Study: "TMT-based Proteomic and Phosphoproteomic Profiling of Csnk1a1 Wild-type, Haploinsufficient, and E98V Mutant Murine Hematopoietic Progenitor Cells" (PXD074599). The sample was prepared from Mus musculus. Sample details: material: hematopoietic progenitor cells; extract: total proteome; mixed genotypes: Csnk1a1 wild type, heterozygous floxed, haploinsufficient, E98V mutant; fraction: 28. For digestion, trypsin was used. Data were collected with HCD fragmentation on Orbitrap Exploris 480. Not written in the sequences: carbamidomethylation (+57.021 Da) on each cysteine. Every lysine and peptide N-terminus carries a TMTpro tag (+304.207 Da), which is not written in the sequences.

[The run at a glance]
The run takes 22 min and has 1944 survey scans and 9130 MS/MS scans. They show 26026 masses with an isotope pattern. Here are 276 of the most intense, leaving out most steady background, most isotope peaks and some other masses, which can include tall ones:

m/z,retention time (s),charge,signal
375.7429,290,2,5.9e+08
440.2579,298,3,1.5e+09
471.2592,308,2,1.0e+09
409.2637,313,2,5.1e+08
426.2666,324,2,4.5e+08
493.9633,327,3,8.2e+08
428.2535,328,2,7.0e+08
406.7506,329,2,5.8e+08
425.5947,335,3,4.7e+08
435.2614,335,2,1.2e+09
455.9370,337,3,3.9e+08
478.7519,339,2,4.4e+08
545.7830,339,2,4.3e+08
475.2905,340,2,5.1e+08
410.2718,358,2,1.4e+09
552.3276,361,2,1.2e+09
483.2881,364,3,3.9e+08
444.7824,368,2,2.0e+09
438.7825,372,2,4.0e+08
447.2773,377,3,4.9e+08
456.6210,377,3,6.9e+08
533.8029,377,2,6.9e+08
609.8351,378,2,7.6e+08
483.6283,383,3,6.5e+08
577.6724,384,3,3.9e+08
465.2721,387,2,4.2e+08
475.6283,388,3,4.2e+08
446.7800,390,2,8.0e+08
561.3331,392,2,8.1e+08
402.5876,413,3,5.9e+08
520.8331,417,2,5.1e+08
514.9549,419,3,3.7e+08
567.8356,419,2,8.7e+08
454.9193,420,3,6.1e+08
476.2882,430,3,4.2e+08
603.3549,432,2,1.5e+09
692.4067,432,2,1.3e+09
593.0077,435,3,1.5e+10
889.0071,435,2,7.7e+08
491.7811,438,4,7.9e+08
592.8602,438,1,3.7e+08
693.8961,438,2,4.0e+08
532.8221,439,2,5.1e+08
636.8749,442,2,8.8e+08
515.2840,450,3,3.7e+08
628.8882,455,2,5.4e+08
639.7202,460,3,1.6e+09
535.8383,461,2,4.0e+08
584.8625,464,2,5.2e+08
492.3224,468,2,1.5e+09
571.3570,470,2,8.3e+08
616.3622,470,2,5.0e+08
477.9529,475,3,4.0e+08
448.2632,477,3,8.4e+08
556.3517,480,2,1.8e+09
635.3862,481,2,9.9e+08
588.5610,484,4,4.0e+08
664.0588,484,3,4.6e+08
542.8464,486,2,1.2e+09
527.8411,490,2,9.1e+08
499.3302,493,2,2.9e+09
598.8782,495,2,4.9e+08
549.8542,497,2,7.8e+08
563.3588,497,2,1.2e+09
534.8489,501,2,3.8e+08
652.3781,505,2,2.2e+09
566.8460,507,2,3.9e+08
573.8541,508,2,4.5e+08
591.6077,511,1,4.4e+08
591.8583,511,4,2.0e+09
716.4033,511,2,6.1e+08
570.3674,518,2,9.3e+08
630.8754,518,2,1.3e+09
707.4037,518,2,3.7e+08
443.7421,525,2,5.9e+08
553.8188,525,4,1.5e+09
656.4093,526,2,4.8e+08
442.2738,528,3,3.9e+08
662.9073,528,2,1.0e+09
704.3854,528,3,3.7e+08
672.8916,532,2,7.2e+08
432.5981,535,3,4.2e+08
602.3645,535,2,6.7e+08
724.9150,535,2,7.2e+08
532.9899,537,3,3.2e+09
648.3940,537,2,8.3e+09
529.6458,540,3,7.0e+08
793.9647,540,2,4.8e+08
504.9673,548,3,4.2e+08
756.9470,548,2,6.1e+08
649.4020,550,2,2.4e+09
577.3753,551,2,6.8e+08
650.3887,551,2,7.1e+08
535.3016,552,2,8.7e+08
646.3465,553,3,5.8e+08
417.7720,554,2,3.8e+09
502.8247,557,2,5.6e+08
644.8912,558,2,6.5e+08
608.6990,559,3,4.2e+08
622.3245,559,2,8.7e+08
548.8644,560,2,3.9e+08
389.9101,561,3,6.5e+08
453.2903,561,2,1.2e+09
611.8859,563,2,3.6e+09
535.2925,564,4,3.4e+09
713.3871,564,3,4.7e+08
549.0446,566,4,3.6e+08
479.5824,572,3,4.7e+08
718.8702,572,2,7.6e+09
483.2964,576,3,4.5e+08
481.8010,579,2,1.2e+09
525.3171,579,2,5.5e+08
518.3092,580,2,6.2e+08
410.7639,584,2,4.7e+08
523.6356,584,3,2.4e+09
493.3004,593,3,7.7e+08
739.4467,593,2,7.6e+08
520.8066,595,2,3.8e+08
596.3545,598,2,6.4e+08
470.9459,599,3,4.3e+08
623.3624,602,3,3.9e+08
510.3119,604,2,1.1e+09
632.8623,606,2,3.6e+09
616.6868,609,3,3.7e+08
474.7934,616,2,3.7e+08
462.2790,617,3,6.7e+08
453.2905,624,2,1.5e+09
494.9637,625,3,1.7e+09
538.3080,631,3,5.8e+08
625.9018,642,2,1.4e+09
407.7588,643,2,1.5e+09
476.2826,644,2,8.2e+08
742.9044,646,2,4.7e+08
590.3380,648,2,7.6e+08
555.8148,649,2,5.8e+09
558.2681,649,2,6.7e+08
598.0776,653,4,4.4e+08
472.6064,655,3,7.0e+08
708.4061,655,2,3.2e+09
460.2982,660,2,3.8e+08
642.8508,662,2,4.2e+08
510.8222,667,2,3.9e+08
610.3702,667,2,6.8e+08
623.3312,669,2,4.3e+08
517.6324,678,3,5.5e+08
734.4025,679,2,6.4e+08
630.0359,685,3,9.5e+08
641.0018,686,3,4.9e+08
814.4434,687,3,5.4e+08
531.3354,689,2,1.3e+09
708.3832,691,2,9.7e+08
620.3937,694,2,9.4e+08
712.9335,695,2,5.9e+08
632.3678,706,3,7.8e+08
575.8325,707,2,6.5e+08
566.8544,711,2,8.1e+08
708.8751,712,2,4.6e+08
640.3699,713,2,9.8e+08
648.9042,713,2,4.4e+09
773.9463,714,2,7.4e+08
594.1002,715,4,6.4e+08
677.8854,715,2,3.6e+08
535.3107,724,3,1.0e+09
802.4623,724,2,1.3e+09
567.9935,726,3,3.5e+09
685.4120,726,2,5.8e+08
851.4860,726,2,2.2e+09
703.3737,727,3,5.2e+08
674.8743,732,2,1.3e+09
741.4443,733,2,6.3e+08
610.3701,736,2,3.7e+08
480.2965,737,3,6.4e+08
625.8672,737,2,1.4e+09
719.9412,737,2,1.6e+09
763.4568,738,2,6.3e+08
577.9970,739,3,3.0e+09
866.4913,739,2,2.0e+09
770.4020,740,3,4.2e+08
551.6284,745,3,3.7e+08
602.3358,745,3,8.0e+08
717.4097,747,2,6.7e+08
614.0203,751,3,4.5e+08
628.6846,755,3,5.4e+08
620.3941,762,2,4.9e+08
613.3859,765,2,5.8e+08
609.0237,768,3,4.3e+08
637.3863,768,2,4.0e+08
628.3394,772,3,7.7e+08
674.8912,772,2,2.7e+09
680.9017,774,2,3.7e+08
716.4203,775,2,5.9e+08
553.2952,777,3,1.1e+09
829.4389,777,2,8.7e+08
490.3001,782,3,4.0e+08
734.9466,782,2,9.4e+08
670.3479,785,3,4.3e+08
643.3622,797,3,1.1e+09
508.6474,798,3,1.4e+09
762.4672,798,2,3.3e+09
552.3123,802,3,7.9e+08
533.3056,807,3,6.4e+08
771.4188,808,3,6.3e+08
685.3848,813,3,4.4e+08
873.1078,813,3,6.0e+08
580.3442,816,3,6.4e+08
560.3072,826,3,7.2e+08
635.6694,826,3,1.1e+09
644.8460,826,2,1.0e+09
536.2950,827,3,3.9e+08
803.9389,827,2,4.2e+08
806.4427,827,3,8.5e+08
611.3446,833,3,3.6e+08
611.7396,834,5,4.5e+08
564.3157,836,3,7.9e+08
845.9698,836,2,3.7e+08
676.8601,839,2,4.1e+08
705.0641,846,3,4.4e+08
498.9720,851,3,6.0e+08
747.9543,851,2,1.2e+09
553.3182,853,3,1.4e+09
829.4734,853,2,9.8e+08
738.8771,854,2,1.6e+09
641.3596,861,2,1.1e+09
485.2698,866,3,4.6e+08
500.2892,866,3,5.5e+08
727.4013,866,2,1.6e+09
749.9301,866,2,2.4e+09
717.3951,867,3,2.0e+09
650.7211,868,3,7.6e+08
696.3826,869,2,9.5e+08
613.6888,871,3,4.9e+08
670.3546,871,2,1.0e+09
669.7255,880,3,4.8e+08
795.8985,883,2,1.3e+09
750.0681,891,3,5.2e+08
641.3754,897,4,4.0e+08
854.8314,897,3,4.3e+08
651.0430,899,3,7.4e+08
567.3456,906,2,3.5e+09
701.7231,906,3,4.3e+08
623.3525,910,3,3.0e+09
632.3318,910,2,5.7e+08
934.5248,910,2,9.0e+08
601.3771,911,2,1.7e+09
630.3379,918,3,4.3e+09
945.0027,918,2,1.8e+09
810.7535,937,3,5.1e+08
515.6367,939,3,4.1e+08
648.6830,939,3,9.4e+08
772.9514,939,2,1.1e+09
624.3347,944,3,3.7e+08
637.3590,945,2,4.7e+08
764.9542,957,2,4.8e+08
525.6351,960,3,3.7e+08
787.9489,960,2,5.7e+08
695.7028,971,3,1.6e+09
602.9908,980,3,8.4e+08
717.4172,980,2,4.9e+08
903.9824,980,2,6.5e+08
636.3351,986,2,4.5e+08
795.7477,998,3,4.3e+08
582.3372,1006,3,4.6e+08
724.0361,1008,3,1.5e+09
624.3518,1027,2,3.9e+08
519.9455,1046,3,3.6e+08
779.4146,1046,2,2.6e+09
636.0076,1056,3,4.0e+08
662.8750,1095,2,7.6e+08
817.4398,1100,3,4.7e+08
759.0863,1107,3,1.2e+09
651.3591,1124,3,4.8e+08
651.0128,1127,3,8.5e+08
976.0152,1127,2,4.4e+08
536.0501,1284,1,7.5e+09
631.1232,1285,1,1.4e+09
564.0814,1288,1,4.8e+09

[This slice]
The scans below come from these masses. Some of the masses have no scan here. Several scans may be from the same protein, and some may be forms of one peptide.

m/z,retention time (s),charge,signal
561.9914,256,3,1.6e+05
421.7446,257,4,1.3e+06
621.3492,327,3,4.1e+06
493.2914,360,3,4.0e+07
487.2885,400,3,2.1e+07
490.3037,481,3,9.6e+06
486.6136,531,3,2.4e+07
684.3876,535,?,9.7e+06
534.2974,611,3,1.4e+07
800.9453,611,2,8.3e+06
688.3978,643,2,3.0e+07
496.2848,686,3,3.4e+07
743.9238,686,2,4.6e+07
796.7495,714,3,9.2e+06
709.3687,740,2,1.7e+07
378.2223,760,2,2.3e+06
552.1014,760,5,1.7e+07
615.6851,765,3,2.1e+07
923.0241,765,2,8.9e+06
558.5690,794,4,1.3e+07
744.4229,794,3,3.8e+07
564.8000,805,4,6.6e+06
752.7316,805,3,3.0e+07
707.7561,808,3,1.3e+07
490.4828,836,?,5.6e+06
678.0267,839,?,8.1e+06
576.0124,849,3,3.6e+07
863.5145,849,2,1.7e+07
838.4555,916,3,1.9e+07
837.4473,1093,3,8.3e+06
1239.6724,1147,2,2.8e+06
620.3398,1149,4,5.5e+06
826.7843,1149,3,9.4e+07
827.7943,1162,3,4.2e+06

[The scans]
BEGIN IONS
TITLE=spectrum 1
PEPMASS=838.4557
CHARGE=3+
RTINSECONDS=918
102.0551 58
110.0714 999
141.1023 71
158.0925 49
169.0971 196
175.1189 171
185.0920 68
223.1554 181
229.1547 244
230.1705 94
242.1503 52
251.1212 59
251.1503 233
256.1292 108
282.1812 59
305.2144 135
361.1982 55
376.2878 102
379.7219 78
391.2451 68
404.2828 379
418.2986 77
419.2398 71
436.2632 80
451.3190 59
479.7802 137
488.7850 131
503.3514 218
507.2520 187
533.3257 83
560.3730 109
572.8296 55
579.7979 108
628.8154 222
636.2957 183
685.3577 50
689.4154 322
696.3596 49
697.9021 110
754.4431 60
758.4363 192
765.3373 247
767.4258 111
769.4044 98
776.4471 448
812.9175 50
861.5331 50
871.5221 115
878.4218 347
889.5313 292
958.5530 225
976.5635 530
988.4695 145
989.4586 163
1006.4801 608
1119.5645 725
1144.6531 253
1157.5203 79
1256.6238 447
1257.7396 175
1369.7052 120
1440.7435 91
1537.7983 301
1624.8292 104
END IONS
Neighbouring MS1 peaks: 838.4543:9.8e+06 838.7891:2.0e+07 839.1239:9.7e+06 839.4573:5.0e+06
Annotation:
imm. H: 110.0714
y10: 1119.5645
y9: 1006.4801
b7: 976.5635
b5: 776.4471
y11: 1256.6238
b1: 404.2828
y8: 878.4218
b4: 689.4154
y14: 1537.7983
b6: 889.5313
b9: 1144.6531
y7: 765.3373
internal-LH: 251.1503
b7-H2O: 958.5530
y11++: 628.8154
b2: 503.3514
internal-PA: 169.0971
b5-H2O: 758.4363
y5: 507.2520
y6: 636.2957
internal-LH-CO: 223.1554
b10: 1257.7396
y1: 175.1189
y9-NH3: 989.4586
y9-H2O: 988.4695
intact tag: 305.2144
y12: 1369.7052
b6-H2O: 871.5221
b11++: 697.9021
b3: 560.3730
internal-SPA: 256.1292
y15: 1624.8292
a1: 376.2878
y14++: 769.4044
y13: 1440.7435
internal-PA-CO: 141.1023
internal-PALH: 419.2398
internal-SP: 185.0920
b12++: 754.4431
internal-PAL: 282.1812
imm. E: 102.0551
internal-LQ: 242.1503
a6: 861.5331
y12++: 685.3577
y15++: 812.9175
y1-NH3: 158.0925
ID: VVGESLSPALHLQLEESTGSR
Chance of being right: 0.99
Protein: Serine palmitoyltransferase 1 (Sptlc1, O35704)

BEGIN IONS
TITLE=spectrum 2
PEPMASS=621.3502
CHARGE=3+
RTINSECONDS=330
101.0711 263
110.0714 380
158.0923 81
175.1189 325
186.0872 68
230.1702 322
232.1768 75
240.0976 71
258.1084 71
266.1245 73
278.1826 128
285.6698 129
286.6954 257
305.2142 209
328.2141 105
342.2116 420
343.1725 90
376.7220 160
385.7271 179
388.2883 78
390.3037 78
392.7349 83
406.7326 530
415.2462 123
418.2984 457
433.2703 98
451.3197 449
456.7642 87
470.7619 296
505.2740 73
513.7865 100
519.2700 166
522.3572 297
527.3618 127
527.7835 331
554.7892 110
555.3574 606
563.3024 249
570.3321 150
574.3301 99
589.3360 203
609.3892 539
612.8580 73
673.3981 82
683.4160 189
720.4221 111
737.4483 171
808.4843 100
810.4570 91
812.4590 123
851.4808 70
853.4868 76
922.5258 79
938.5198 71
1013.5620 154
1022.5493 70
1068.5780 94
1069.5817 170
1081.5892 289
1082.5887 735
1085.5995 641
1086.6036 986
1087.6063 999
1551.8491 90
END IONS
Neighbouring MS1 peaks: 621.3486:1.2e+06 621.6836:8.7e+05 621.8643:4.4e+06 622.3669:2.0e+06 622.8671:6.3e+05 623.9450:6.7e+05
Annotation:
b2: 555.3574
y3: 609.3892
b4++: 406.7326
b1: 418.2984
y1: 451.3197
b3++: 342.2116
imm. H: 110.0714
b6++: 527.7835
y2: 522.3572
b5++: 470.7619
imm. Q: 101.0711
b7++: 563.3024
intact tag: 305.2142
b3: 683.4160
y4: 737.4483
b6-NH3++: 519.2700
b2++: 278.1826
a2: 527.3618
b4: 812.4590
y4-NH3: 720.4221
b7-NH3++: 554.7892
y5: 808.4843
internal-NA-CO: 158.0923
y6: 922.5258
a1: 390.3037
internal-HQ: 266.1245
internal-QE: 258.1084
internal-QE-H2O: 240.0976
internal-NA: 186.0872
ID: LHQEQNAQSAK
Chance of being right: 0.99
Protein: Kinesin-like protein KIF16B (Kif16b, B1AVY7)

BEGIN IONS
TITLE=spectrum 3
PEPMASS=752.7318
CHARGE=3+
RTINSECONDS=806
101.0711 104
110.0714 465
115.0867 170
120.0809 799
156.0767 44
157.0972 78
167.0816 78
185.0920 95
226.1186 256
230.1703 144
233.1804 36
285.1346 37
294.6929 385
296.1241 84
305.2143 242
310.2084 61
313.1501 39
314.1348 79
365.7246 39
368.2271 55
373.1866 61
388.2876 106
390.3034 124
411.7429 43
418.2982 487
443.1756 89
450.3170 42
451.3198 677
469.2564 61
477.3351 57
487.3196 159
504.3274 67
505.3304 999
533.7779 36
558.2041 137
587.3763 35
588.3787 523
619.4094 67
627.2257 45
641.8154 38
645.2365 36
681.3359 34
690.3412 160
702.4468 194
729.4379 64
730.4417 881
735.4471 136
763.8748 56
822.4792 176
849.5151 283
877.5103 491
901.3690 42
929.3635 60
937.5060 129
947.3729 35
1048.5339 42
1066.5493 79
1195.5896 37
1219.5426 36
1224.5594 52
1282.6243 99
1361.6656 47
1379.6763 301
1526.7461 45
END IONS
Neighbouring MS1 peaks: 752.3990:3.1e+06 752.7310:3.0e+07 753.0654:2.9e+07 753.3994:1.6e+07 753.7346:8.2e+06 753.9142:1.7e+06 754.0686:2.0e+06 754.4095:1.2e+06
Annotation:
b2: 505.3304
b4: 730.4417
imm. F: 120.0809
y1: 451.3198
y2: 588.3787
b5: 877.5103
b1: 418.2982
imm. H: 110.0714
y2++: 294.6929
y9: 1379.6763
a5: 849.5151
internal-PQ: 226.1186
intact tag: 305.2143
a4: 702.4468
y4: 822.4792
y9++: 690.3412
b2-H2O: 487.3196
internal-PSEED: 558.2041
y3: 735.4471
y5: 937.5060
a1: 390.3034
imm. Q: 101.0711
y8: 1282.6243
internal-SP: 185.0920
internal-PSEE: 443.1756
internal-PSE-H2O: 296.1241
y6: 1066.5493
internal-PSE: 314.1348
internal-SP-CO: 157.0972
internal-SP-H2O: 167.0816
internal-PQF: 373.1866
y5++: 469.2564
a2: 477.3351
y10++: 763.8748
y3++: 368.2271
y9-H2O: 1361.6656
y10: 1526.7461
y4++: 411.7429
y6-H2O: 1048.5339
internal-SPQ: 313.1501
y8++: 641.8154
y7: 1195.5896
internal-FH: 285.1346
internal-PSEEDS: 645.2365
y6++: 533.7779
y9-H2O++: 681.3359
ID: LSPQFPSEEDSFHK
Chance of being right: 0.99
Protein: Translation initiation factor eIF2B subunit beta (Eif2b2, Q99LD9)

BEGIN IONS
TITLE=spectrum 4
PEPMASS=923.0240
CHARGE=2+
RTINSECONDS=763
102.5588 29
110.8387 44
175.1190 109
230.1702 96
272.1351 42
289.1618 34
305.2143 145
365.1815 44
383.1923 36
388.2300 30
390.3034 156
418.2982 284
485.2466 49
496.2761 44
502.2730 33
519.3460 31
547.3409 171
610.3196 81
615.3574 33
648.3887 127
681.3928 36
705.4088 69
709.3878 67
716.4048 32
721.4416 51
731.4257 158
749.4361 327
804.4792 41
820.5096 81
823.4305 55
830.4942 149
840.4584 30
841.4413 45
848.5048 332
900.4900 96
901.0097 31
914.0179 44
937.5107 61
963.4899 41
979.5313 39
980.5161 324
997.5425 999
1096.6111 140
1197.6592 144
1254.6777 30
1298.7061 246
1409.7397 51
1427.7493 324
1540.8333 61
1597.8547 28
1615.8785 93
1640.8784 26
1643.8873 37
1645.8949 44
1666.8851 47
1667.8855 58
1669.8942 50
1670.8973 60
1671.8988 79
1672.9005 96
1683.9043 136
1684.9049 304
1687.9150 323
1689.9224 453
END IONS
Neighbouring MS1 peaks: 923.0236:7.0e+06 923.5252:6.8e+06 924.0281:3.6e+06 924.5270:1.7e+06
Annotation:
y9: 997.5425
b5: 848.5048
b4: 749.4361
y9-NH3: 980.5161
y13: 1427.7493
b1: 418.2982
y12: 1298.7061
b2: 547.3409
b4-H2O: 731.4257
a1: 390.3034
b5-H2O: 830.4942
intact tag: 305.2143
y11: 1197.6592
y10: 1096.6111
b3: 648.3887
y1: 175.1190
y8: 900.4900
internal-PPSTIN: 610.3196
a5: 820.5096
a4: 721.4416
y13-H2O: 1409.7397
y4-NH3: 485.2466
internal-PPSTI: 496.2761
precursor-H2O++: 914.0179
y2-NH3: 272.1351
y9-H2O: 979.5313
internal-PPST: 383.1923
y2: 289.1618
y4: 502.2730
y5: 615.3574
y6: 716.4048
a2: 519.3460
y3: 388.2300
ID: IETTVPPSTINVNR
Chance of being right: 0.99
Protein: DNA (cytosine-5)-methyltransferase 1 (Dnmt1, P13864)

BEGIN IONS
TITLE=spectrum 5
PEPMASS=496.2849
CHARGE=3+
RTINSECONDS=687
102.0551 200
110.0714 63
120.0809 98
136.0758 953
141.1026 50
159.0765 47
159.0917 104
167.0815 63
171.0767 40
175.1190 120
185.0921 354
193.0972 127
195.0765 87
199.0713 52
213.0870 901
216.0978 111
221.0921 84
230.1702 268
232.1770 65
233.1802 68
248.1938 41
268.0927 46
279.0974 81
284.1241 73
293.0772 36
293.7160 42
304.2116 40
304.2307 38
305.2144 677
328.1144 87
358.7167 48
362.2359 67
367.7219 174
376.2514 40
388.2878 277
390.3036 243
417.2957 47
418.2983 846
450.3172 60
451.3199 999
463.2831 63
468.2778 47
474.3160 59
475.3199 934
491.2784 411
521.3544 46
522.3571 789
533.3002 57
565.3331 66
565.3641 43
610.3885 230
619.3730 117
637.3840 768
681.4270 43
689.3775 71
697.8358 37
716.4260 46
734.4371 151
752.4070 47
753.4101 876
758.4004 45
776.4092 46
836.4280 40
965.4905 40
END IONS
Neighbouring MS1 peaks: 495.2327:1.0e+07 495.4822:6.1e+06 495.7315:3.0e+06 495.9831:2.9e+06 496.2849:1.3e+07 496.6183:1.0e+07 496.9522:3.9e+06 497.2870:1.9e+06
Annotation:
y1: 451.3199
imm. Y: 136.0758
b2: 475.3199
internal-DP: 213.0870
b4: 753.4101
b1: 418.2983
y2: 522.3571
y3: 637.3840
intact tag: 305.2144
internal-DP-CO: 185.0921
a1: 390.3036
a3: 610.3885
y4++: 367.7219
y4: 734.4371
internal-GY-CO: 193.0972
y3-H2O: 619.3730
internal-DPD: 328.1144
internal-GY: 221.0921
internal-YD: 279.0974
internal-PDA: 284.1241
y4-H2O++: 358.7167
y4-H2O: 716.4260
b6: 965.4905
ID: LGYDPDAK
Chance of being right: 0.99
Protein: WD repeat-containing protein 46 (Wdr46, Q9Z0H1)

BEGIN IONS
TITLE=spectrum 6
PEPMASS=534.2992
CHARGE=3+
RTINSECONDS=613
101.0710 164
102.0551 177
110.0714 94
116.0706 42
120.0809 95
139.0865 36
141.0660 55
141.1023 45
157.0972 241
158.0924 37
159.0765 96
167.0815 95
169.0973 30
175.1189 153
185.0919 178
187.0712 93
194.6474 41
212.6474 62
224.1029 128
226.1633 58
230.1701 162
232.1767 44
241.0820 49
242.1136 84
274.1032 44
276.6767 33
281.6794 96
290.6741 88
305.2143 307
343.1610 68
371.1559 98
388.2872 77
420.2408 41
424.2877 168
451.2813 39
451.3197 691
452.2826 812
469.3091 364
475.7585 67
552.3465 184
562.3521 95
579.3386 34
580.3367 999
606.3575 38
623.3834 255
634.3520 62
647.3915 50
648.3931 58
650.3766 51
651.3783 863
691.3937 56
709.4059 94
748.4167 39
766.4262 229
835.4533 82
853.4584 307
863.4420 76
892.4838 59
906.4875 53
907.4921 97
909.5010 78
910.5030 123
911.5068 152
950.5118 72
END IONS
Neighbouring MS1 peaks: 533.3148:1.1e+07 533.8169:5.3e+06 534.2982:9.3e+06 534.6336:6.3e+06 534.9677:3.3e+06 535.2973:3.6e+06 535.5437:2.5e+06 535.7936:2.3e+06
Annotation:
b2: 580.3367
b3: 651.3783
b1: 452.2826
y1: 451.3197
y5: 853.4584
intact tag: 305.2143
a3: 623.3834
internal-PS-CO: 157.0972
y4: 766.4262
a2: 552.3465
internal-PS: 185.0919
imm. E: 102.0551
a1: 424.2877
imm. Q: 101.0710
internal-PSG-H2O: 224.1029
internal-PSGE: 371.1559
internal-GE-CO: 159.0765
y2-H2O++: 281.6794
imm. F: 120.0809
internal-PS-H2O: 167.0815
y2-H2O: 562.3521
y3: 709.4059
internal-GE: 187.0712
internal-PSG: 242.1136
y6: 950.5118
y6++: 475.7585
b3-NH3: 634.3520
b6: 892.4838
y1++: 226.1633
y3-H2O: 691.3937
internal-AP-CO: 141.1023
internal-SGE: 274.1032
y4-H2O: 748.4167
internal-AP: 169.0973
ID: FQAPSGEEK
Chance of being right: 0.99
Protein: Pleckstrin homology domain-containing family O member 2 (Plekho2, Q8K124)

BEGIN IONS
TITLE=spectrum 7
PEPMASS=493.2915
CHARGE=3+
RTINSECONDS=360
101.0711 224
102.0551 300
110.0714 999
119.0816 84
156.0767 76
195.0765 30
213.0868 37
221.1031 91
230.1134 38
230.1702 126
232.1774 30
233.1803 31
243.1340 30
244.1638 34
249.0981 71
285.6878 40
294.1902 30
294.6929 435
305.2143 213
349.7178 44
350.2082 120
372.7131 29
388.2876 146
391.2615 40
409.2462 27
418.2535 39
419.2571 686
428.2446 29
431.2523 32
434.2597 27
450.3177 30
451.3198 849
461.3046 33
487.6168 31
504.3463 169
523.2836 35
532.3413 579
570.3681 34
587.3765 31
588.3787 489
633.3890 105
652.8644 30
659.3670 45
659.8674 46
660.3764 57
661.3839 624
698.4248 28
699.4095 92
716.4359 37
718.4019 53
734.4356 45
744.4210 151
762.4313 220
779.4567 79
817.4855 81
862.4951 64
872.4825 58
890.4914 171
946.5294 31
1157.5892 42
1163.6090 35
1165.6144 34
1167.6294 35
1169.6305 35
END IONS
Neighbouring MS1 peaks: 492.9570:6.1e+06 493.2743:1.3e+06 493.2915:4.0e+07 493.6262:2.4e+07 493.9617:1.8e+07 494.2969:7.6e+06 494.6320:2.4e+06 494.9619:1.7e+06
Annotation:
imm. H: 110.0714
y1: 451.3198
b1: 419.2571
b3: 661.3839
b2: 532.3413
y2: 588.3787
y2++: 294.6929
imm. E: 102.0551
imm. Q: 101.0711
b4: 762.4313
intact tag: 305.2143
b5: 890.4914
a2: 504.3463
b4-H2O: 744.4210
y3-NH3++: 350.2082
a3: 633.3890
y3-NH3: 699.4095
y4: 817.4855
a5: 862.4951
b5-H2O: 872.4825
a4: 734.4356
a1: 391.2615
internal-TQ: 230.1134
y3: 716.4359
y2-H2O: 570.3681
precursor-NH3+++: 487.6168
y5: 946.5294
internal-LE: 243.1340
y3-H2O: 698.4248
y4++: 409.2462
ID: NLETQHK
Chance of being right: 0.99
Protein: CCAAT/enhancer-binding protein beta (Cebpb, P28033)

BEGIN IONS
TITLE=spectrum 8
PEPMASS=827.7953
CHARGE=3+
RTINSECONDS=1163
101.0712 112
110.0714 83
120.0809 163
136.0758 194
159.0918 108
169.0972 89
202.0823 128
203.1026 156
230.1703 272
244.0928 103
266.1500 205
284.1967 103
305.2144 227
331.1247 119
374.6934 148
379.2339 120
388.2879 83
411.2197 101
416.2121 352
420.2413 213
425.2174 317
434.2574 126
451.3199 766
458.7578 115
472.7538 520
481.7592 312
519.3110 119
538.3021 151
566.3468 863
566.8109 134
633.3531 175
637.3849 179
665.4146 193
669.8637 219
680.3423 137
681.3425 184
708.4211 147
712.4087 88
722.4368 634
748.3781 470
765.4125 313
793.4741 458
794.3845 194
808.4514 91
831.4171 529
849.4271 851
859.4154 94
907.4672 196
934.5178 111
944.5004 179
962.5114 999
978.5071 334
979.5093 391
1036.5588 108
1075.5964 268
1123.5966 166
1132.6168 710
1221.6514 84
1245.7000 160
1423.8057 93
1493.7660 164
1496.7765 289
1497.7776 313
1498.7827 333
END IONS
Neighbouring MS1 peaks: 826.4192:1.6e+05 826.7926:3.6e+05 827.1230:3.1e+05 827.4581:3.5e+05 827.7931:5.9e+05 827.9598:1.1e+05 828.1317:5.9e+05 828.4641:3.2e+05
Annotation:
b6: 962.5114
y2: 566.3468
b5: 849.4271
y1: 451.3199
b8: 1132.6168
y4: 722.4368
b5-H2O: 831.4171
b4: 748.3781
y5: 793.4741
b7: 1075.5964
intact tag: 305.2144
b1: 420.2413
y3: 665.4146
b6-H2O: 944.5004
b3: 633.3531
y8: 1123.5966
b9: 1245.7000
internal-SN: 202.0823
internal-NDT: 331.1247
b2: 519.3110
a6: 934.5178
y7: 1036.5588
internal-LIG: 284.1967
internal-NE: 244.0928
ID: DVNDTLIGIISNEAGVDK
Chance of being right: 0.99
Protein: Methionine synthase reductase (Mtrr, Q8C1A3)

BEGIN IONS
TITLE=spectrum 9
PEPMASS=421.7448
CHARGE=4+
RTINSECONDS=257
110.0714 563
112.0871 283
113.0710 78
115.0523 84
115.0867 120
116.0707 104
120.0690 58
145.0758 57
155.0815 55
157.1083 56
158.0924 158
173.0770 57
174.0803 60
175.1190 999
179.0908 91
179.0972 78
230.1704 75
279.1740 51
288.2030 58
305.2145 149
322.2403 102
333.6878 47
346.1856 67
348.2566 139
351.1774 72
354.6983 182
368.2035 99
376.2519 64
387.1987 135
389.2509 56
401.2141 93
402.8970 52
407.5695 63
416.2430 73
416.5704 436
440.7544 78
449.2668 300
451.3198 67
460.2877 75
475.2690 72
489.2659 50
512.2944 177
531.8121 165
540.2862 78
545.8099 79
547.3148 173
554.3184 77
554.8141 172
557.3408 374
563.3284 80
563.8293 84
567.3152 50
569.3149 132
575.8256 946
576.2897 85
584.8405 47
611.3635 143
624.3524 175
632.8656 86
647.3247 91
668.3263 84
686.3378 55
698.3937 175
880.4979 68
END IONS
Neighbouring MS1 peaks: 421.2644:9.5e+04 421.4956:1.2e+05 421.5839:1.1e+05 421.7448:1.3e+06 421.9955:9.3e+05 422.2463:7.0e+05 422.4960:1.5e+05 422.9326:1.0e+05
Annotation:
y1: 175.1190
y11-NH3++: 575.8256
y5: 557.3408
y8++: 449.2668
imm. R-NH3: 112.0871
y12-NH3++: 624.3524
y10-NH3++: 547.3148
y1-NH3: 158.0924
intact tag: 305.2145
internal-PGGR: 368.2035
y12++: 632.8656
y8-NH3++: 440.7544
y4: 460.2877
y8-NH3: 880.4979
y2: 288.2030
y1-H2O: 157.1083
y3: 389.2509
y5++: 279.1740
ID: DPGGRPSRPATLR
Chance of being right: 0.99
Protein: Protein PRRC2C (Prrc2c, Q3TLH4)

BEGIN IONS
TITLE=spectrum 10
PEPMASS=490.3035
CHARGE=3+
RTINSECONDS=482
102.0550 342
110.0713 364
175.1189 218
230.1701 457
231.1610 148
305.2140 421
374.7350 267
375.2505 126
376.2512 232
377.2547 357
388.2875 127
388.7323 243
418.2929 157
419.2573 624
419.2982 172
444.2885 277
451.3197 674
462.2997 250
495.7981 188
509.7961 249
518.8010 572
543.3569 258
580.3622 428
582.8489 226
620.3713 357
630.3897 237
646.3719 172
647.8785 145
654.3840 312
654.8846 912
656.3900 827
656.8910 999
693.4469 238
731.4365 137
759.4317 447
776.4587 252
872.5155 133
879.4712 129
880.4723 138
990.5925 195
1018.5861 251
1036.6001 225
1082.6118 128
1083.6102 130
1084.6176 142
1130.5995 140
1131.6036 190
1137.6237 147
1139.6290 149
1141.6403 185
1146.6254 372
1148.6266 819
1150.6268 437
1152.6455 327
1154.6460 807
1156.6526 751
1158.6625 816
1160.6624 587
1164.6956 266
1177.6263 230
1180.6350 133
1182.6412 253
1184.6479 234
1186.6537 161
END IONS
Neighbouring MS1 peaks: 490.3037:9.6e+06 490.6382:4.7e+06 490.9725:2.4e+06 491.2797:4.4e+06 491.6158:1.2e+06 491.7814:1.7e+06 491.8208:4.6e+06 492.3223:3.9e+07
Annotation:
y1: 451.3197
b4-NH3: 759.4317
y2: 580.3622
intact tag: 305.2140
imm. E: 102.0550
b2-NH3: 543.3569
b4: 776.4587
b6: 1018.5861
b6++: 509.7961
b4++: 388.7323
y3: 693.4469
b3-NH3: 630.3897
a6: 990.5925
y6-H2O++: 495.7981
b1++: 231.1610
b5-NH3: 872.5155
ID: RVSELEK
Chance of being right: 0.95
Protein: Rab11 family-interacting protein 3 (Rab11fip3, Q8CHD8) (or a close relative)

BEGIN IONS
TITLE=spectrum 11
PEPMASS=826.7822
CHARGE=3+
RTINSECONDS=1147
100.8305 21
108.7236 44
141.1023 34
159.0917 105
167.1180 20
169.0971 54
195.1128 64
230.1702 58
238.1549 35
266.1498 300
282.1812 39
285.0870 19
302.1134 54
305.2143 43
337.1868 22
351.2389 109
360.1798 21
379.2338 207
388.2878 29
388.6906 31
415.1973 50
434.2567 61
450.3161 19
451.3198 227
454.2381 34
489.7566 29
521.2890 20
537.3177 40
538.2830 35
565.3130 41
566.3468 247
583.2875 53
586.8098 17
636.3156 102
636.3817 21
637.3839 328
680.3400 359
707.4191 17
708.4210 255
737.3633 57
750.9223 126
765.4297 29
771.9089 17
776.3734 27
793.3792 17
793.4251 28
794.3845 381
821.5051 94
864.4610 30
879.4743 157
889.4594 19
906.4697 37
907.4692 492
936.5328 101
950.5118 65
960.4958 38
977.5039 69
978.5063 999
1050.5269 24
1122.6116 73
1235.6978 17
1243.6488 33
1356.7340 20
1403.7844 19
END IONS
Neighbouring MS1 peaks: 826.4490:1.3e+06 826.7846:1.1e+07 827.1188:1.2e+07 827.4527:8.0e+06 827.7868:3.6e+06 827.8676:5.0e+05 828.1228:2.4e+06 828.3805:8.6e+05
Annotation:
b7: 978.5063
b6: 907.4692
b5: 794.3845
internal-PPALWD: 680.3400
y3: 637.3839
internal-APP: 266.1498
y4: 708.4210
y2: 566.3468
y1: 451.3198
internal-LAPP: 379.2338
a6: 879.4743
y11++: 750.9223
imm. W: 159.0917
b3: 636.3156
y6: 936.5328
y5: 821.5051
y7: 1122.6116
a7: 950.5118
internal-PP: 195.1128
b1: 434.2567
b4: 737.3633
internal-AP: 169.0971
internal-WD: 302.1134
internal-PALWD: 583.2875
internal-LWD: 415.1973
intact tag: 305.2143
internal-PPALW: 565.3130
internal-LAP: 282.1812
b7-H2O: 960.4958
internal-AP-CO: 141.1023
b10: 1243.6488
b5-H2O: 776.3734
internal-APPA: 337.1868
b2: 521.2890
internal-PP-CO: 167.1180
b11: 1356.7340
y10: 1403.7844
b6-H2O: 889.4594
y8: 1235.6978
ID: ESDTGLAPPALWDLAADK
Chance of being right: 0.99
Protein: 26S proteasome regulatory subunit 7 (Psmc2, P46471)

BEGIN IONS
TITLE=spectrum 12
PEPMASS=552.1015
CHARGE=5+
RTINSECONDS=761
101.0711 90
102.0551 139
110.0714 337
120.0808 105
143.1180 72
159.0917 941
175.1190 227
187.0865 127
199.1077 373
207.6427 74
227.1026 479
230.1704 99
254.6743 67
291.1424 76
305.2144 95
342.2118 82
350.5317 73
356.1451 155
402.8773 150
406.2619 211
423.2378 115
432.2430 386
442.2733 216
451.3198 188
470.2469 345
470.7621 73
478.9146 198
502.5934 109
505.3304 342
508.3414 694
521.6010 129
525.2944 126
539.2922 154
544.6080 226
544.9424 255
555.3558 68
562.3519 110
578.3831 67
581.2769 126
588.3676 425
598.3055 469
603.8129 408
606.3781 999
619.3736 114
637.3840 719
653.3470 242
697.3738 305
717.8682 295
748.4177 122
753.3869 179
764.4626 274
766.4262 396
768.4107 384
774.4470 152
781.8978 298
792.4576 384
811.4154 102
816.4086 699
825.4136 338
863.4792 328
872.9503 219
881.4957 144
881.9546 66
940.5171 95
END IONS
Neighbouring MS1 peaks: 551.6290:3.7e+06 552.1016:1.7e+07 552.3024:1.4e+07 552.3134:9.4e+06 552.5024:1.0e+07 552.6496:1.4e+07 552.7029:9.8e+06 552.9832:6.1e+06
Annotation:
b13-H2O++: 816.4086
y5: 598.3055
b8++: 603.8129
y8-H2O++: 432.2430
y7: 768.4107
y4: 470.2469
b13++: 825.4136
imm. H: 110.0714
y8-H2O: 863.4792
y6: 697.3738
b12++: 781.8978
b10++: 717.8682
b9++: 653.3470
y1: 175.1190
b14-H2O++: 872.9503
b1: 442.2733
b10+++: 478.9146
b11++: 753.3869
b7++: 539.2922
b8+++: 402.8773
y8: 881.4957
imm. E: 102.0551
b12+++: 521.6010
y5-NH3: 581.2769
b11+++: 502.5934
intact tag: 305.2144
b6: 940.5171
imm. Q: 101.0711
b3++: 342.2118
y5-NH3++: 291.1424
b6++: 470.7621
b2: 555.3558
b14++: 881.9546
ID: HLQEAGHEVEAGSLLLAVQGTHR
Chance of being right: 0.99
Protein: Neuroblastoma amplified sequence (Nbas, E9Q411)

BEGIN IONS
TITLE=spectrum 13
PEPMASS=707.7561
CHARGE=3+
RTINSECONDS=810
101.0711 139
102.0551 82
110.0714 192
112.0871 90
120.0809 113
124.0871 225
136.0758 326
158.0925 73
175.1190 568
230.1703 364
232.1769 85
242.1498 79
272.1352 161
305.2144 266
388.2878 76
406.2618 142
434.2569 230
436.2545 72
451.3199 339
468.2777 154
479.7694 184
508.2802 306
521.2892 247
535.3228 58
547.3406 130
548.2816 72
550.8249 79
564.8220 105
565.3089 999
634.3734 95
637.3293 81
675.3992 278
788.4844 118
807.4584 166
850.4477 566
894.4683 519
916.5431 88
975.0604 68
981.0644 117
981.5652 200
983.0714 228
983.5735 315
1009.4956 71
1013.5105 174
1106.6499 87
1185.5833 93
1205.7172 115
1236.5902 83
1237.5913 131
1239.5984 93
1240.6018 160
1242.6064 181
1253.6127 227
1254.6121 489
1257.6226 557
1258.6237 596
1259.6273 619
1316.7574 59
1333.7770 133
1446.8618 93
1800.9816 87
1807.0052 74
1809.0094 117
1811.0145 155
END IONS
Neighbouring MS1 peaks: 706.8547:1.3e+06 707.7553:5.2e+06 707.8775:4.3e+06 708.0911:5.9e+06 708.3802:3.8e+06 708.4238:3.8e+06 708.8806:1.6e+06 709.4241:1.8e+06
Annotation:
y1: 175.1190
b3: 675.3992
intact tag: 305.2144
b1: 434.2569
a1: 406.2618
imm. Q: 101.0711
y8: 1333.7770
b2: 547.3406
b4: 788.4844
y7: 1205.7172
y9: 1446.8618
imm. R-NH3: 112.0871
b5: 916.5431
y6: 1106.6499
imm. E: 102.0551
y1-NH3: 158.0925
y8-NH3: 1316.7574
ID: ELQIQVQEELKR
Chance of being right: 0.99
Protein: Bromodomain PHD finger transcription factor (Bptf, A2A654)

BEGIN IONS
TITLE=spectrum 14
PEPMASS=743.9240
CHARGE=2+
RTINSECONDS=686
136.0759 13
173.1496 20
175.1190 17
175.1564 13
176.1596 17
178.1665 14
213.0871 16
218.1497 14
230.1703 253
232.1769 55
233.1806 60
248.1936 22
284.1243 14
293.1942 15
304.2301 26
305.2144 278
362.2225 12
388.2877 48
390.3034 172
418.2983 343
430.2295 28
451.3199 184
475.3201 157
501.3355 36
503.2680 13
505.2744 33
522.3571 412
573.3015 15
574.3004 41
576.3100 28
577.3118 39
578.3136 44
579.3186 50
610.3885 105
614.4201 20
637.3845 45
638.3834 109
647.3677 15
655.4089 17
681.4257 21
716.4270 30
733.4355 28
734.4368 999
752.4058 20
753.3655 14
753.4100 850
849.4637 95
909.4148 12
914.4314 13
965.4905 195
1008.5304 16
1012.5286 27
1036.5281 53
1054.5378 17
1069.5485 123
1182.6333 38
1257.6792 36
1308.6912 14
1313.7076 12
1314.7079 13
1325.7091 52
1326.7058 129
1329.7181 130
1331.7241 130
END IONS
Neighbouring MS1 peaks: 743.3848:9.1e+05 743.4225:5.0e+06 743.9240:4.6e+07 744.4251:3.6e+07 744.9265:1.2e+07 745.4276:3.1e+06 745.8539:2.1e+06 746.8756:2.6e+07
The same neutral mass as scan 5, in a different charge state and at about the same time. The peaks in common include that scan's b1, b2, b4, b6, y1, y2, y3 and y4.
Annotation:
y4: 734.4368
b4: 753.4100
y2: 522.3571
b1: 418.2983
intact tag: 305.2144
b6: 965.4905
y1: 451.3199
a1: 390.3034
b2: 475.3201
y7: 1069.5485
b3: 638.3834
a3: 610.3885
y5: 849.4637
b7: 1036.5281
y3: 637.3845
y4-H2O: 716.4270
y6: 1012.5286
internal-DP: 213.0871
a7: 1008.5304
internal-PDA: 284.1243
imm. Y: 136.0759
ID: LGYDPDAK
Chance of being right: 0.99
Protein: WD repeat-containing protein 46 (Wdr46, Q9Z0H1)

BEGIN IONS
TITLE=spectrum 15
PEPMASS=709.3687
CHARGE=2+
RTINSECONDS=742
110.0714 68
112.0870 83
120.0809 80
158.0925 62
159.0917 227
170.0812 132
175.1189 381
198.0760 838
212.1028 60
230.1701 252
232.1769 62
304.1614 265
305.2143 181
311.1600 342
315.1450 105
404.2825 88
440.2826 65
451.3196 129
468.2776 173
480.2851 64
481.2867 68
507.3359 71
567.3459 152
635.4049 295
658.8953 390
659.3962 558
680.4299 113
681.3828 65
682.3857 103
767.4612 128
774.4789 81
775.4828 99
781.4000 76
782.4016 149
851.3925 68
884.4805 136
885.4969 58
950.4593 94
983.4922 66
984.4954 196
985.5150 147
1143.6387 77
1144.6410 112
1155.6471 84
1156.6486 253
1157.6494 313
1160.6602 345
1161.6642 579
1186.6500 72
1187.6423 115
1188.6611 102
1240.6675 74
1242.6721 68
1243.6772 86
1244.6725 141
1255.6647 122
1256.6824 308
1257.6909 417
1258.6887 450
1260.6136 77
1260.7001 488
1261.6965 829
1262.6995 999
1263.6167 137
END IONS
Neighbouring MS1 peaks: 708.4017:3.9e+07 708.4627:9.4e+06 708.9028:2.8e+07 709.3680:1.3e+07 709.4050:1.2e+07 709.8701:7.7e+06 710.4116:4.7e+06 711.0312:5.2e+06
Annotation:
y1: 175.1189
y2: 304.1614
intact tag: 305.2143
b1: 468.2776
b2: 567.3459
b4: 767.4612
b3: 680.4299
y8: 950.4593
imm. R-NH3: 112.0870
y7: 851.3925
a1: 440.2826
y1-NH3: 158.0925
ID: YVLSMSEER
Chance of being right: 0.90
Protein: Probable ATP-dependent RNA helicase DDX41 (Ddx41, Q91VN6)

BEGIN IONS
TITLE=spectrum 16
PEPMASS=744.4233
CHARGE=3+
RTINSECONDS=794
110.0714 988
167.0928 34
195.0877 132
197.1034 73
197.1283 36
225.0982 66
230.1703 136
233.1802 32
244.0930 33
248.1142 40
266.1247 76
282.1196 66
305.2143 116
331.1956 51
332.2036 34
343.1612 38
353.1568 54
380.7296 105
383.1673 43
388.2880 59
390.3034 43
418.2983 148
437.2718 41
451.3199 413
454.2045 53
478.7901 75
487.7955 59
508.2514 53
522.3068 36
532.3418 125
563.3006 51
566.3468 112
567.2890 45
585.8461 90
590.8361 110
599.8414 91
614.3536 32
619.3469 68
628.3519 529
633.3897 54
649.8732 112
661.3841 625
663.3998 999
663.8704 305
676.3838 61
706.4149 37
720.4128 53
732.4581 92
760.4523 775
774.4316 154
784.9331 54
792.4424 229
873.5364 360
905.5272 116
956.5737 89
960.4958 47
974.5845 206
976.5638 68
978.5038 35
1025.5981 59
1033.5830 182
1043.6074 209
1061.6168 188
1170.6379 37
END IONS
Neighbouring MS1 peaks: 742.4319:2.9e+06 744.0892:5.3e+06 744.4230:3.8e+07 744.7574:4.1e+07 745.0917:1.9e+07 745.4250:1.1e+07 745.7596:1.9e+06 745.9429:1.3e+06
Annotation:
y3: 663.3998
imm. H: 110.0714
b4: 760.4523
b3: 661.3841
b9++: 628.3519
y1: 451.3199
b5: 873.5364
b10++: 663.8704
y4: 792.4424
b7-H2O: 1043.6074
b6: 974.5845
b7: 1061.6168
y7: 1033.5830
y4-H2O: 774.4316
b1: 418.2983
internal-HG: 195.0877
b2: 532.3418
y5: 905.5272
intact tag: 305.2143
y2: 566.3468
b8-H2O++: 590.8361
a4: 732.4581
b8++: 599.8414
b6-H2O: 956.5737
internal-HGA: 266.1247
internal-SH-CO: 197.1034
b9-H2O++: 619.3469
y6: 976.5638
internal-SHG: 282.1196
internal-SH: 225.0982
internal-SHGA: 353.1568
b12++: 784.9331
a3: 633.3897
b11++: 720.4128
a1: 390.3034
internal-TSHG: 383.1673
internal-NEV: 343.1612
y8: 1170.6379
y3++: 332.2036
internal-HG-CO: 167.0928
internal-NE: 244.0930
ID: LNEVITSHGAIEPDK
Chance of being right: 0.99
Protein: Glycylpeptide N-tetradecanoyltransferase 2 (Nmt2, O70311)

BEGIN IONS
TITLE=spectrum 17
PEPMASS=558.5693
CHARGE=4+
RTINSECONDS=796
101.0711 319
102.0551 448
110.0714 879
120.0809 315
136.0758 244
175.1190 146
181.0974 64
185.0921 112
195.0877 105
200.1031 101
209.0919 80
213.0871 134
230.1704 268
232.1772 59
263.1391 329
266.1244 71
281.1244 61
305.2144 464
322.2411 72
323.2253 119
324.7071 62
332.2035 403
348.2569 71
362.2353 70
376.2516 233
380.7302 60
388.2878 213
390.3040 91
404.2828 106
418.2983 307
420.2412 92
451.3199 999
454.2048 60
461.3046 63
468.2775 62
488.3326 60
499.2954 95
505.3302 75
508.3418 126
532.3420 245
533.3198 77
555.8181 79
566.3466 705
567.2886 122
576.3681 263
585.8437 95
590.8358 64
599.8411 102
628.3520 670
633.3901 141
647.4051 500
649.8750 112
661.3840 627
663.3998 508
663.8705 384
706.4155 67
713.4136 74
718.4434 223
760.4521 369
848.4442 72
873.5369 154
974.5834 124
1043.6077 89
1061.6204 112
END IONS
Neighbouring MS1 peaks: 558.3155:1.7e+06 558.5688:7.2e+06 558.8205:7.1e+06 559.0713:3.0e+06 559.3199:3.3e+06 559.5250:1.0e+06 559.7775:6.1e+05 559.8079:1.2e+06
Same neutral mass as scan 16, in a different charge state and at about the same time. Shared peaks include scan 16's b7, b8++, b9++, b10++, y1, y2, y3 and y3++.
Annotation:
y1: 451.3199
imm. H: 110.0714
y2: 566.3466
b9++: 628.3520
b3: 661.3840
y3: 663.3998
intact tag: 305.2144
imm. E: 102.0551
y3++: 332.2035
b10++: 663.8705
b4: 760.4521
b1: 418.2983
b2: 532.3420
b5: 873.5369
a3: 633.3901
internal-PD: 213.0871
b6: 974.5834
internal-PD-CO: 185.0921
b7: 1061.6204
internal-HG: 195.0877
b8++: 599.8411
a1: 390.3040
b7-H2O: 1043.6077
internal-HGA: 266.1244
b8-H2O++: 590.8358
ID: LNEVITSHGAIEPDK
Chance of being right: 0.99
Protein: Glycylpeptide N-tetradecanoyltransferase 2 (Nmt2, O70311)

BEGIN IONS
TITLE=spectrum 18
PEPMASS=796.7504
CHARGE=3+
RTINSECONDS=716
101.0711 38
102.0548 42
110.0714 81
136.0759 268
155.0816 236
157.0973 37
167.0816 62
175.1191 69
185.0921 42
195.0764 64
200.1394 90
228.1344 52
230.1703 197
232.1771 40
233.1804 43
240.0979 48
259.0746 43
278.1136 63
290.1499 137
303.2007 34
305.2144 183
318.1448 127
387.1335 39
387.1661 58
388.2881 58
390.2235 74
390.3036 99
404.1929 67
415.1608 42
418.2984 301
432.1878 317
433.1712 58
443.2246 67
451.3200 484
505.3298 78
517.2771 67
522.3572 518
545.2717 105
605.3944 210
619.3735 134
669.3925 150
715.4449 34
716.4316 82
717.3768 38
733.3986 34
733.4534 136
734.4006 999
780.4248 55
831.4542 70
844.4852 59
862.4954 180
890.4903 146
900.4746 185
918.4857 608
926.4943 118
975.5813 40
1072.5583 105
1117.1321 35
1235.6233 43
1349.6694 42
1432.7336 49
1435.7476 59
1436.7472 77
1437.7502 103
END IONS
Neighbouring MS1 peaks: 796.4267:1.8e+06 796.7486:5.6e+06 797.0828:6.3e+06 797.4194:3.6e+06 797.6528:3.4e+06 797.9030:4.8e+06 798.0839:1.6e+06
Annotation:
b4: 734.4006
b6: 918.4857
y2: 522.3572
y1: 451.3200
internal-PGYN: 432.1878
b1: 418.2984
imm. Y: 136.0759
internal-PG: 155.0816
y3-CH4SO: 605.3944
b6-H2O: 900.4746
intact tag: 305.2144
y5-CH4SO: 862.4954
y3: 669.3925
a6: 890.4903
y4-CH4SO: 733.4534
b3: 619.3735
internal-PGY: 318.1448
y5: 926.4943
internal-PGYNI: 545.2717
b8: 1072.5583
a1: 390.3036
internal-NI-CO: 200.1394
b2: 505.3298
b5: 831.4542
internal-YN: 278.1136
internal-PS-H2O: 167.0816
y4-NH3: 780.4248
internal-NI: 228.1344
b9: 1235.6233
internal-PS: 185.0921
imm. E: 102.0548
b10: 1349.6694
y6-CH4SO: 975.5813
imm. Q: 101.0711
b4-NH3: 717.3768
internal-PS-CO: 157.0973
ID: ISNDPSPGYNIEQM(+15.99)AK
Chance of being right: 0.99
Protein: tRNA N6-adenosine threonylcarbamoyltransferase (Osgep, Q8BWU5)

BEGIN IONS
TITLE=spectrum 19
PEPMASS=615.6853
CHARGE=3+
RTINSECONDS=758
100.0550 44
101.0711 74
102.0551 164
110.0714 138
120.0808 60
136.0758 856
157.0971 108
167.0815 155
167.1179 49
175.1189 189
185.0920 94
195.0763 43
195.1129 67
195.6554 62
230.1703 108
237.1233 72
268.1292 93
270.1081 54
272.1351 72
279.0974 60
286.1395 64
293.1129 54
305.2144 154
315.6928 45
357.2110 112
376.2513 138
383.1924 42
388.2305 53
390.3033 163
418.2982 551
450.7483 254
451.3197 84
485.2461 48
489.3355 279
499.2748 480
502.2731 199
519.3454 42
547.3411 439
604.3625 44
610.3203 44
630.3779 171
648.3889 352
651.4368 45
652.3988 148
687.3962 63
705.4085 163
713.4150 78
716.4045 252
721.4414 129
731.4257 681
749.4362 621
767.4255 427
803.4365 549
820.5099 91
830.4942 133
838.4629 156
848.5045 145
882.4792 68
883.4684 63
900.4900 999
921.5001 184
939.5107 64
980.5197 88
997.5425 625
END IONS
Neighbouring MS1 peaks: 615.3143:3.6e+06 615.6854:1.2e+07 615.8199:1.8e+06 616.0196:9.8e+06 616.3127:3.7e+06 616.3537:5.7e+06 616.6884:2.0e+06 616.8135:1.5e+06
The same neutral mass as scan 4, at another charge and at about the same time. Shared peaks include that scan's b4, b5, y1, y3, y4, y6, y8 and y9.
Annotation:
y8: 900.4900
b4-H2O: 731.4257
y9: 997.5425
b4: 749.4362
b1: 418.2982
y7: 803.4365
y9++: 499.2748
b2: 547.3411
b3: 648.3889
y8++: 450.7483
y6: 716.4045
y4: 502.2731
y1: 175.1189
b3-H2O: 630.3779
imm. E: 102.0551
a1: 390.3033
internal-PS-H2O: 167.0815
intact tag: 305.2144
b5: 848.5045
b5-H2O: 830.4942
a4: 721.4414
internal-PS-CO: 157.0971
internal-PS: 185.0920
internal-PST-H2O: 268.1292
a5: 820.5099
y9-NH3: 980.5197
y2-NH3: 272.1351
y8-H2O: 882.4792
internal-PP: 195.1129
internal-PST: 286.1395
y8-NH3: 883.4684
y3: 388.2305
internal-PP-CO: 167.1179
y4-NH3: 485.2461
internal-PPSTIN: 610.3203
a2: 519.3454
internal-PPST: 383.1924
ID: IETTVPPSTINVNR
Chance of being right: 0.99
Protein: DNA (cytosine-5)-methyltransferase 1 (Dnmt1, P13864)

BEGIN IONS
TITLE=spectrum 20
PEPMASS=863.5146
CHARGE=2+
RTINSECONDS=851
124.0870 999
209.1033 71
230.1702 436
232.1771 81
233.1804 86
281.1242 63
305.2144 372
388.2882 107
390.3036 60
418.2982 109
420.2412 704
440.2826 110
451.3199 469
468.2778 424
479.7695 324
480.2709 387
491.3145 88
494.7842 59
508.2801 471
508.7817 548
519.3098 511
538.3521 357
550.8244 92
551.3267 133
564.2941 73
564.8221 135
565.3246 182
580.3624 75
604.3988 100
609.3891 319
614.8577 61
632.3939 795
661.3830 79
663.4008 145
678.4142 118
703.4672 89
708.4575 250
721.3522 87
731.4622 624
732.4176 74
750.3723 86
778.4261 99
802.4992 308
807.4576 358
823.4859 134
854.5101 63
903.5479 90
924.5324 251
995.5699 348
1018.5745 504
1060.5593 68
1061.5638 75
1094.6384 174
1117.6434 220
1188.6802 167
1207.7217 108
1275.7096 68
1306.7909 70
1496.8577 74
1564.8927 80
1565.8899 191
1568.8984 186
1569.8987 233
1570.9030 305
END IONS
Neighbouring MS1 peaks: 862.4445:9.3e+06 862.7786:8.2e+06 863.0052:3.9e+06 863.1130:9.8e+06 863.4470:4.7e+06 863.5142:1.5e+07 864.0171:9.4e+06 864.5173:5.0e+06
Annotation:
b3: 632.3939
b1: 420.2412
b4: 731.4622
b2: 519.3098
b7: 1018.5745
y1: 451.3199
intact tag: 305.2144
y2: 538.3521
y7: 995.5699
y3: 609.3891
b5: 802.4992
y6: 924.5324
y4: 708.4575
b8: 1117.6434
y8: 1094.6384
b9: 1188.6802
y5: 823.4859
y9: 1207.7217
a3: 604.3988
b6: 903.5479
a4: 703.4672
a2: 491.3145
y10: 1306.7909
b10: 1275.7096
precursor-H2O++: 854.5101
ID: DVLVATDVASK
Chance of being right: 0.99
Protein: Probable ATP-dependent RNA helicase DDX41 (Ddx41, Q91VN6)

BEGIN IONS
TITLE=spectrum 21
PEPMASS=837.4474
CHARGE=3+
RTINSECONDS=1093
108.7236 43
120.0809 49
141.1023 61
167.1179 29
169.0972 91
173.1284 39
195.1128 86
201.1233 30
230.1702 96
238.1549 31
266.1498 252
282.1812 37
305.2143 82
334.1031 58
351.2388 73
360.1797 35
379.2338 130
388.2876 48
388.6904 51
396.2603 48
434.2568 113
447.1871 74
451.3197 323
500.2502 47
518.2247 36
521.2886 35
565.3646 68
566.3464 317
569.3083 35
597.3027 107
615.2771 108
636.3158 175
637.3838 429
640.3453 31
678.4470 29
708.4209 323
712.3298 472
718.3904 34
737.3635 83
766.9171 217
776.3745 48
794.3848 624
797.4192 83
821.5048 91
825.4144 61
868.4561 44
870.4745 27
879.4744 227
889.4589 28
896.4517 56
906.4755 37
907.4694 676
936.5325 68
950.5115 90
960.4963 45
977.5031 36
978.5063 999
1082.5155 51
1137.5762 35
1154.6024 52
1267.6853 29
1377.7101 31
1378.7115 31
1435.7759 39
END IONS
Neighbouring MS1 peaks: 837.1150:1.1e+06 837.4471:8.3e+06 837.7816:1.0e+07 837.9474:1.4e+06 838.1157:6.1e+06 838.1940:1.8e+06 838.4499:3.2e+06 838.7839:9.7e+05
Relative to scan 11, the neutral mass is about 32.00 Da heavier. The peaks in common include that scan's b6, b7, y1, y2, y3, y4, y5 and y6. Moved by the same mass, divided by the ion's charge: scan 11's y7 to 1154.6024, y8 to 1267.6853, y10 to 1435.7759, y11++ to 766.9171.
Annotation:
b7: 978.5063
b6: 907.4694
b5: 794.3848
internal-PPALW(+31.99)D: 712.3298
y3: 637.3838
y1: 451.3197
y4: 708.4209
y2: 566.3464
internal-APP: 266.1498
a6: 879.4744
y11++: 766.9171
b3: 636.3158
internal-LAPP: 379.2338
b1: 434.2568
internal-PALW(+31.99)D: 615.2771
internal-PPALW(+31.99): 597.3027
y5: 821.5048
internal-AP: 169.0972
a7: 950.5115
internal-PP: 195.1128
b4: 737.3635
intact tag: 305.2143
internal-LW(+31.99)D: 447.1871
y6: 936.5325
internal-AP-CO: 141.1023
internal-W(+31.99)D: 334.1031
y7: 1154.6024
b5-H2O: 776.3745
internal-PALW(+31.99): 500.2502
b7-H2O: 960.4963
y10: 1435.7759
internal-LAP: 282.1812
internal-ALW(+31.99)D: 518.2247
b2: 521.2886
y7-NH3: 1137.5762
y10++: 718.3904
y8: 1267.6853
internal-PP-CO: 167.1179
b6-H2O: 889.4589
ID: ESDTGLAPPALW(+31.99)DLAADK
Chance of being right: 0.90
Protein: 26S proteasome regulatory subunit 7 (Psmc2, P46471)

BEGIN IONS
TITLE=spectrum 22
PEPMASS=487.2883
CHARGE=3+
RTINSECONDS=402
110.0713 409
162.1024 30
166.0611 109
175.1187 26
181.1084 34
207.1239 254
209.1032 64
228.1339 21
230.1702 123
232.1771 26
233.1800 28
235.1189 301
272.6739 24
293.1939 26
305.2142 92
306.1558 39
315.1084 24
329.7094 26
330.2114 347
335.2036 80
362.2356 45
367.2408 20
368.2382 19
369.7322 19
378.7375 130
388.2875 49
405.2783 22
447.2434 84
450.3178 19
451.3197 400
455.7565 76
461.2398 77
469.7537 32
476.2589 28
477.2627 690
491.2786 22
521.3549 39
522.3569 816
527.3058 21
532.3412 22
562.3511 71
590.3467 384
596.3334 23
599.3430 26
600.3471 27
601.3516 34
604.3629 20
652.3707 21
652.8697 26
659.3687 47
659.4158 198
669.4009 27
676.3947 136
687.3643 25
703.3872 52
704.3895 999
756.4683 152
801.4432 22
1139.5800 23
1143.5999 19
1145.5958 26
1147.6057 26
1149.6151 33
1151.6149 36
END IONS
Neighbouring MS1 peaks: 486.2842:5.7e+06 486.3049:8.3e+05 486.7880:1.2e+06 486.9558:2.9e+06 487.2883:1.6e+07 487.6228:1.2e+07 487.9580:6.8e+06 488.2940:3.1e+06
Annotation:
b4: 704.3895
y2: 522.3569
b2: 477.2627
imm. H: 110.0713
y1: 451.3197
b3: 590.3467
y3++: 330.2114
internal-PH: 235.1189
internal-PH-CO: 207.1239
y3: 659.4158
y4: 756.4683
a4: 676.3947
y4++: 378.7375
intact tag: 305.2142
b6-NH3++: 461.2398
a3: 562.3511
internal-HA: 209.1032
b1: 362.2356
internal-PHA: 306.1558
internal-HA-CO: 181.1084
b6++: 469.7537
b4-NH3: 687.3643
b5: 801.4432
internal-LN: 228.1339
ID: GDLNPHAK
Chance of being right: 0.99
Protein: Endoribonuclease Dicer (Dicer1, Q8R418)

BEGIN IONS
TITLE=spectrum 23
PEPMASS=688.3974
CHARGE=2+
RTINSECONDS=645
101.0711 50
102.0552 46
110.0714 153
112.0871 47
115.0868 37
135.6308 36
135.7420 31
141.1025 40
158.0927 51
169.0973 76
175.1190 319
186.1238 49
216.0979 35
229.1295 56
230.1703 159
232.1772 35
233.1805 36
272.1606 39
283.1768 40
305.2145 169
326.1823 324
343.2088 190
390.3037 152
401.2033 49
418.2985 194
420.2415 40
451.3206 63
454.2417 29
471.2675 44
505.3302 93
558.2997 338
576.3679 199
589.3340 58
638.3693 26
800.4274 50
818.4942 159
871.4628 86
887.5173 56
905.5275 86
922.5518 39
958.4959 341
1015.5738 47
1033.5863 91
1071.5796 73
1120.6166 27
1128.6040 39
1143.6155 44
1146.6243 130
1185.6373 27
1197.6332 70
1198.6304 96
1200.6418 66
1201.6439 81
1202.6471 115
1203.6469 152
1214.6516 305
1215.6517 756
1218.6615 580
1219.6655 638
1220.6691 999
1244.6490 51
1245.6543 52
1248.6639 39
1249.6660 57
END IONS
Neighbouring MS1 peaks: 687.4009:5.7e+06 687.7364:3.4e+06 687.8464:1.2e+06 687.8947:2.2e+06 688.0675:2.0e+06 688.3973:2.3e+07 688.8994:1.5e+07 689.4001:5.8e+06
Annotation:
y9: 958.4959
y5: 558.2997
y3-NH3: 326.1823
y1: 175.1190
b3: 576.3679
b1: 418.2985
y3: 343.2088
intact tag: 305.2145
b5: 818.4942
a1: 390.3037
b2: 505.3302
b7: 1033.5863
y8: 871.4628
b6: 905.5275
b6-H2O: 887.5173
y2-NH3: 229.1295
y1-NH3: 158.0927
imm. Q: 101.0711
y7: 800.4274
internal-SALE: 401.2033
imm. R-NH3: 112.0871
b7-H2O: 1015.5738
imm. E: 102.0552
y4: 471.2675
internal-SAL: 272.1606
y4-NH3: 454.2417
ID: ISALESQPAR
Chance of being right: 0.99
Protein: Protein PRRC2C (Prrc2c, Q3TLH4)

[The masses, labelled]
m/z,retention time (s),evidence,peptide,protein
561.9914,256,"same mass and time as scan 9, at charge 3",DPGGRPSRPATLR,Prrc2c
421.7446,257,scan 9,DPGGRPSRPATLR,Prrc2c
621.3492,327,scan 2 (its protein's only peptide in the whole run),LHQEQNAQSAK,Kif16b (rests on one peptide)
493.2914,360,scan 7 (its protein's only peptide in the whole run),NLETQHK,Cebpb (rests on one peptide)
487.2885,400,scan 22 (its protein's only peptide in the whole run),GDLNPHAK,Dicer1 (rests on one peptide)
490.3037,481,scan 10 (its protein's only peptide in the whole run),RVSELEK,Rab11fip3 (or a close relative) (rests on one peptide)
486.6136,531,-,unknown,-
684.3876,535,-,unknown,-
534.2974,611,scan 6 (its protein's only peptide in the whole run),FQAPSGEEK,Plekho2 (rests on one peptide)
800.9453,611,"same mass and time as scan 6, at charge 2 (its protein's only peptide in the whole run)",FQAPSGEEK,Plekho2 (rests on one peptide)
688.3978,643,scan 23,ISALESQPAR,Prrc2c
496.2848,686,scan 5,LGYDPDAK,Wdr46
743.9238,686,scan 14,LGYDPDAK,Wdr46
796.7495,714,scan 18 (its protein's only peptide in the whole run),ISNDPSPGYNIEQM(+15.99)AK,Osgep (rests on one peptide)
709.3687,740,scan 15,YVLSMSEER,Ddx41
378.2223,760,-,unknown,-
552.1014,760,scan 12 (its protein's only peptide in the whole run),HLQEAGHEVEAGSLLLAVQGTHR,Nbas (rests on one peptide)
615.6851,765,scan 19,IETTVPPSTINVNR,Dnmt1
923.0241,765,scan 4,IETTVPPSTINVNR,Dnmt1
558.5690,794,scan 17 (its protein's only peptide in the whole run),LNEVITSHGAIEPDK,Nmt2 (rests on one peptide)
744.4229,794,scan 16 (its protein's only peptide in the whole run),LNEVITSHGAIEPDK,Nmt2 (rests on one peptide)
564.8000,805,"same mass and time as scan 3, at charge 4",LSPQFPSEEDSFHK,Eif2b2
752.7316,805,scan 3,LSPQFPSEEDSFHK,Eif2b2
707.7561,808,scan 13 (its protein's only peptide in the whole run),ELQIQVQEELKR,Bptf (rests on one peptide)
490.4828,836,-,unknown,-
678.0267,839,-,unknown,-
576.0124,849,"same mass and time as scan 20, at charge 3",DVLVATDVASK,Ddx41
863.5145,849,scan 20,DVLVATDVASK,Ddx41
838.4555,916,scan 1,VVGESLSPALHLQLEESTGSR,Sptlc1
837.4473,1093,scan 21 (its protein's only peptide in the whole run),ESDTGLAPPALW(+31.99)DLAADK,Psmc2 (rests on one peptide)
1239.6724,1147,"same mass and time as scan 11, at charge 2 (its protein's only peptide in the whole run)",ESDTGLAPPALWDLAADK,Psmc2 (rests on one peptide)
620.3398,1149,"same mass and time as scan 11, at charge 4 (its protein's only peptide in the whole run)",ESDTGLAPPALWDLAADK,Psmc2 (rests on one peptide)
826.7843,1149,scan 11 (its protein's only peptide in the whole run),ESDTGLAPPALWDLAADK,Psmc2 (rests on one peptide)
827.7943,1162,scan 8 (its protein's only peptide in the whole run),DVNDTLIGIISNEAGVDK,Mtrr (rests on one peptide)

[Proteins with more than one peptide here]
- Scans 9 and 23: 2 peptides of Protein PRRC2C (Prrc2c, Q3TLH4). These scans cover residues 887-896 and 1327-1339 of its 2846 residues.
- Scans 15 and 20: 2 peptides of Probable ATP-dependent RNA helicase DDX41 (Ddx41, Q91VN6). These scans cover residues 151-159 and 484-494 of its 622 residues.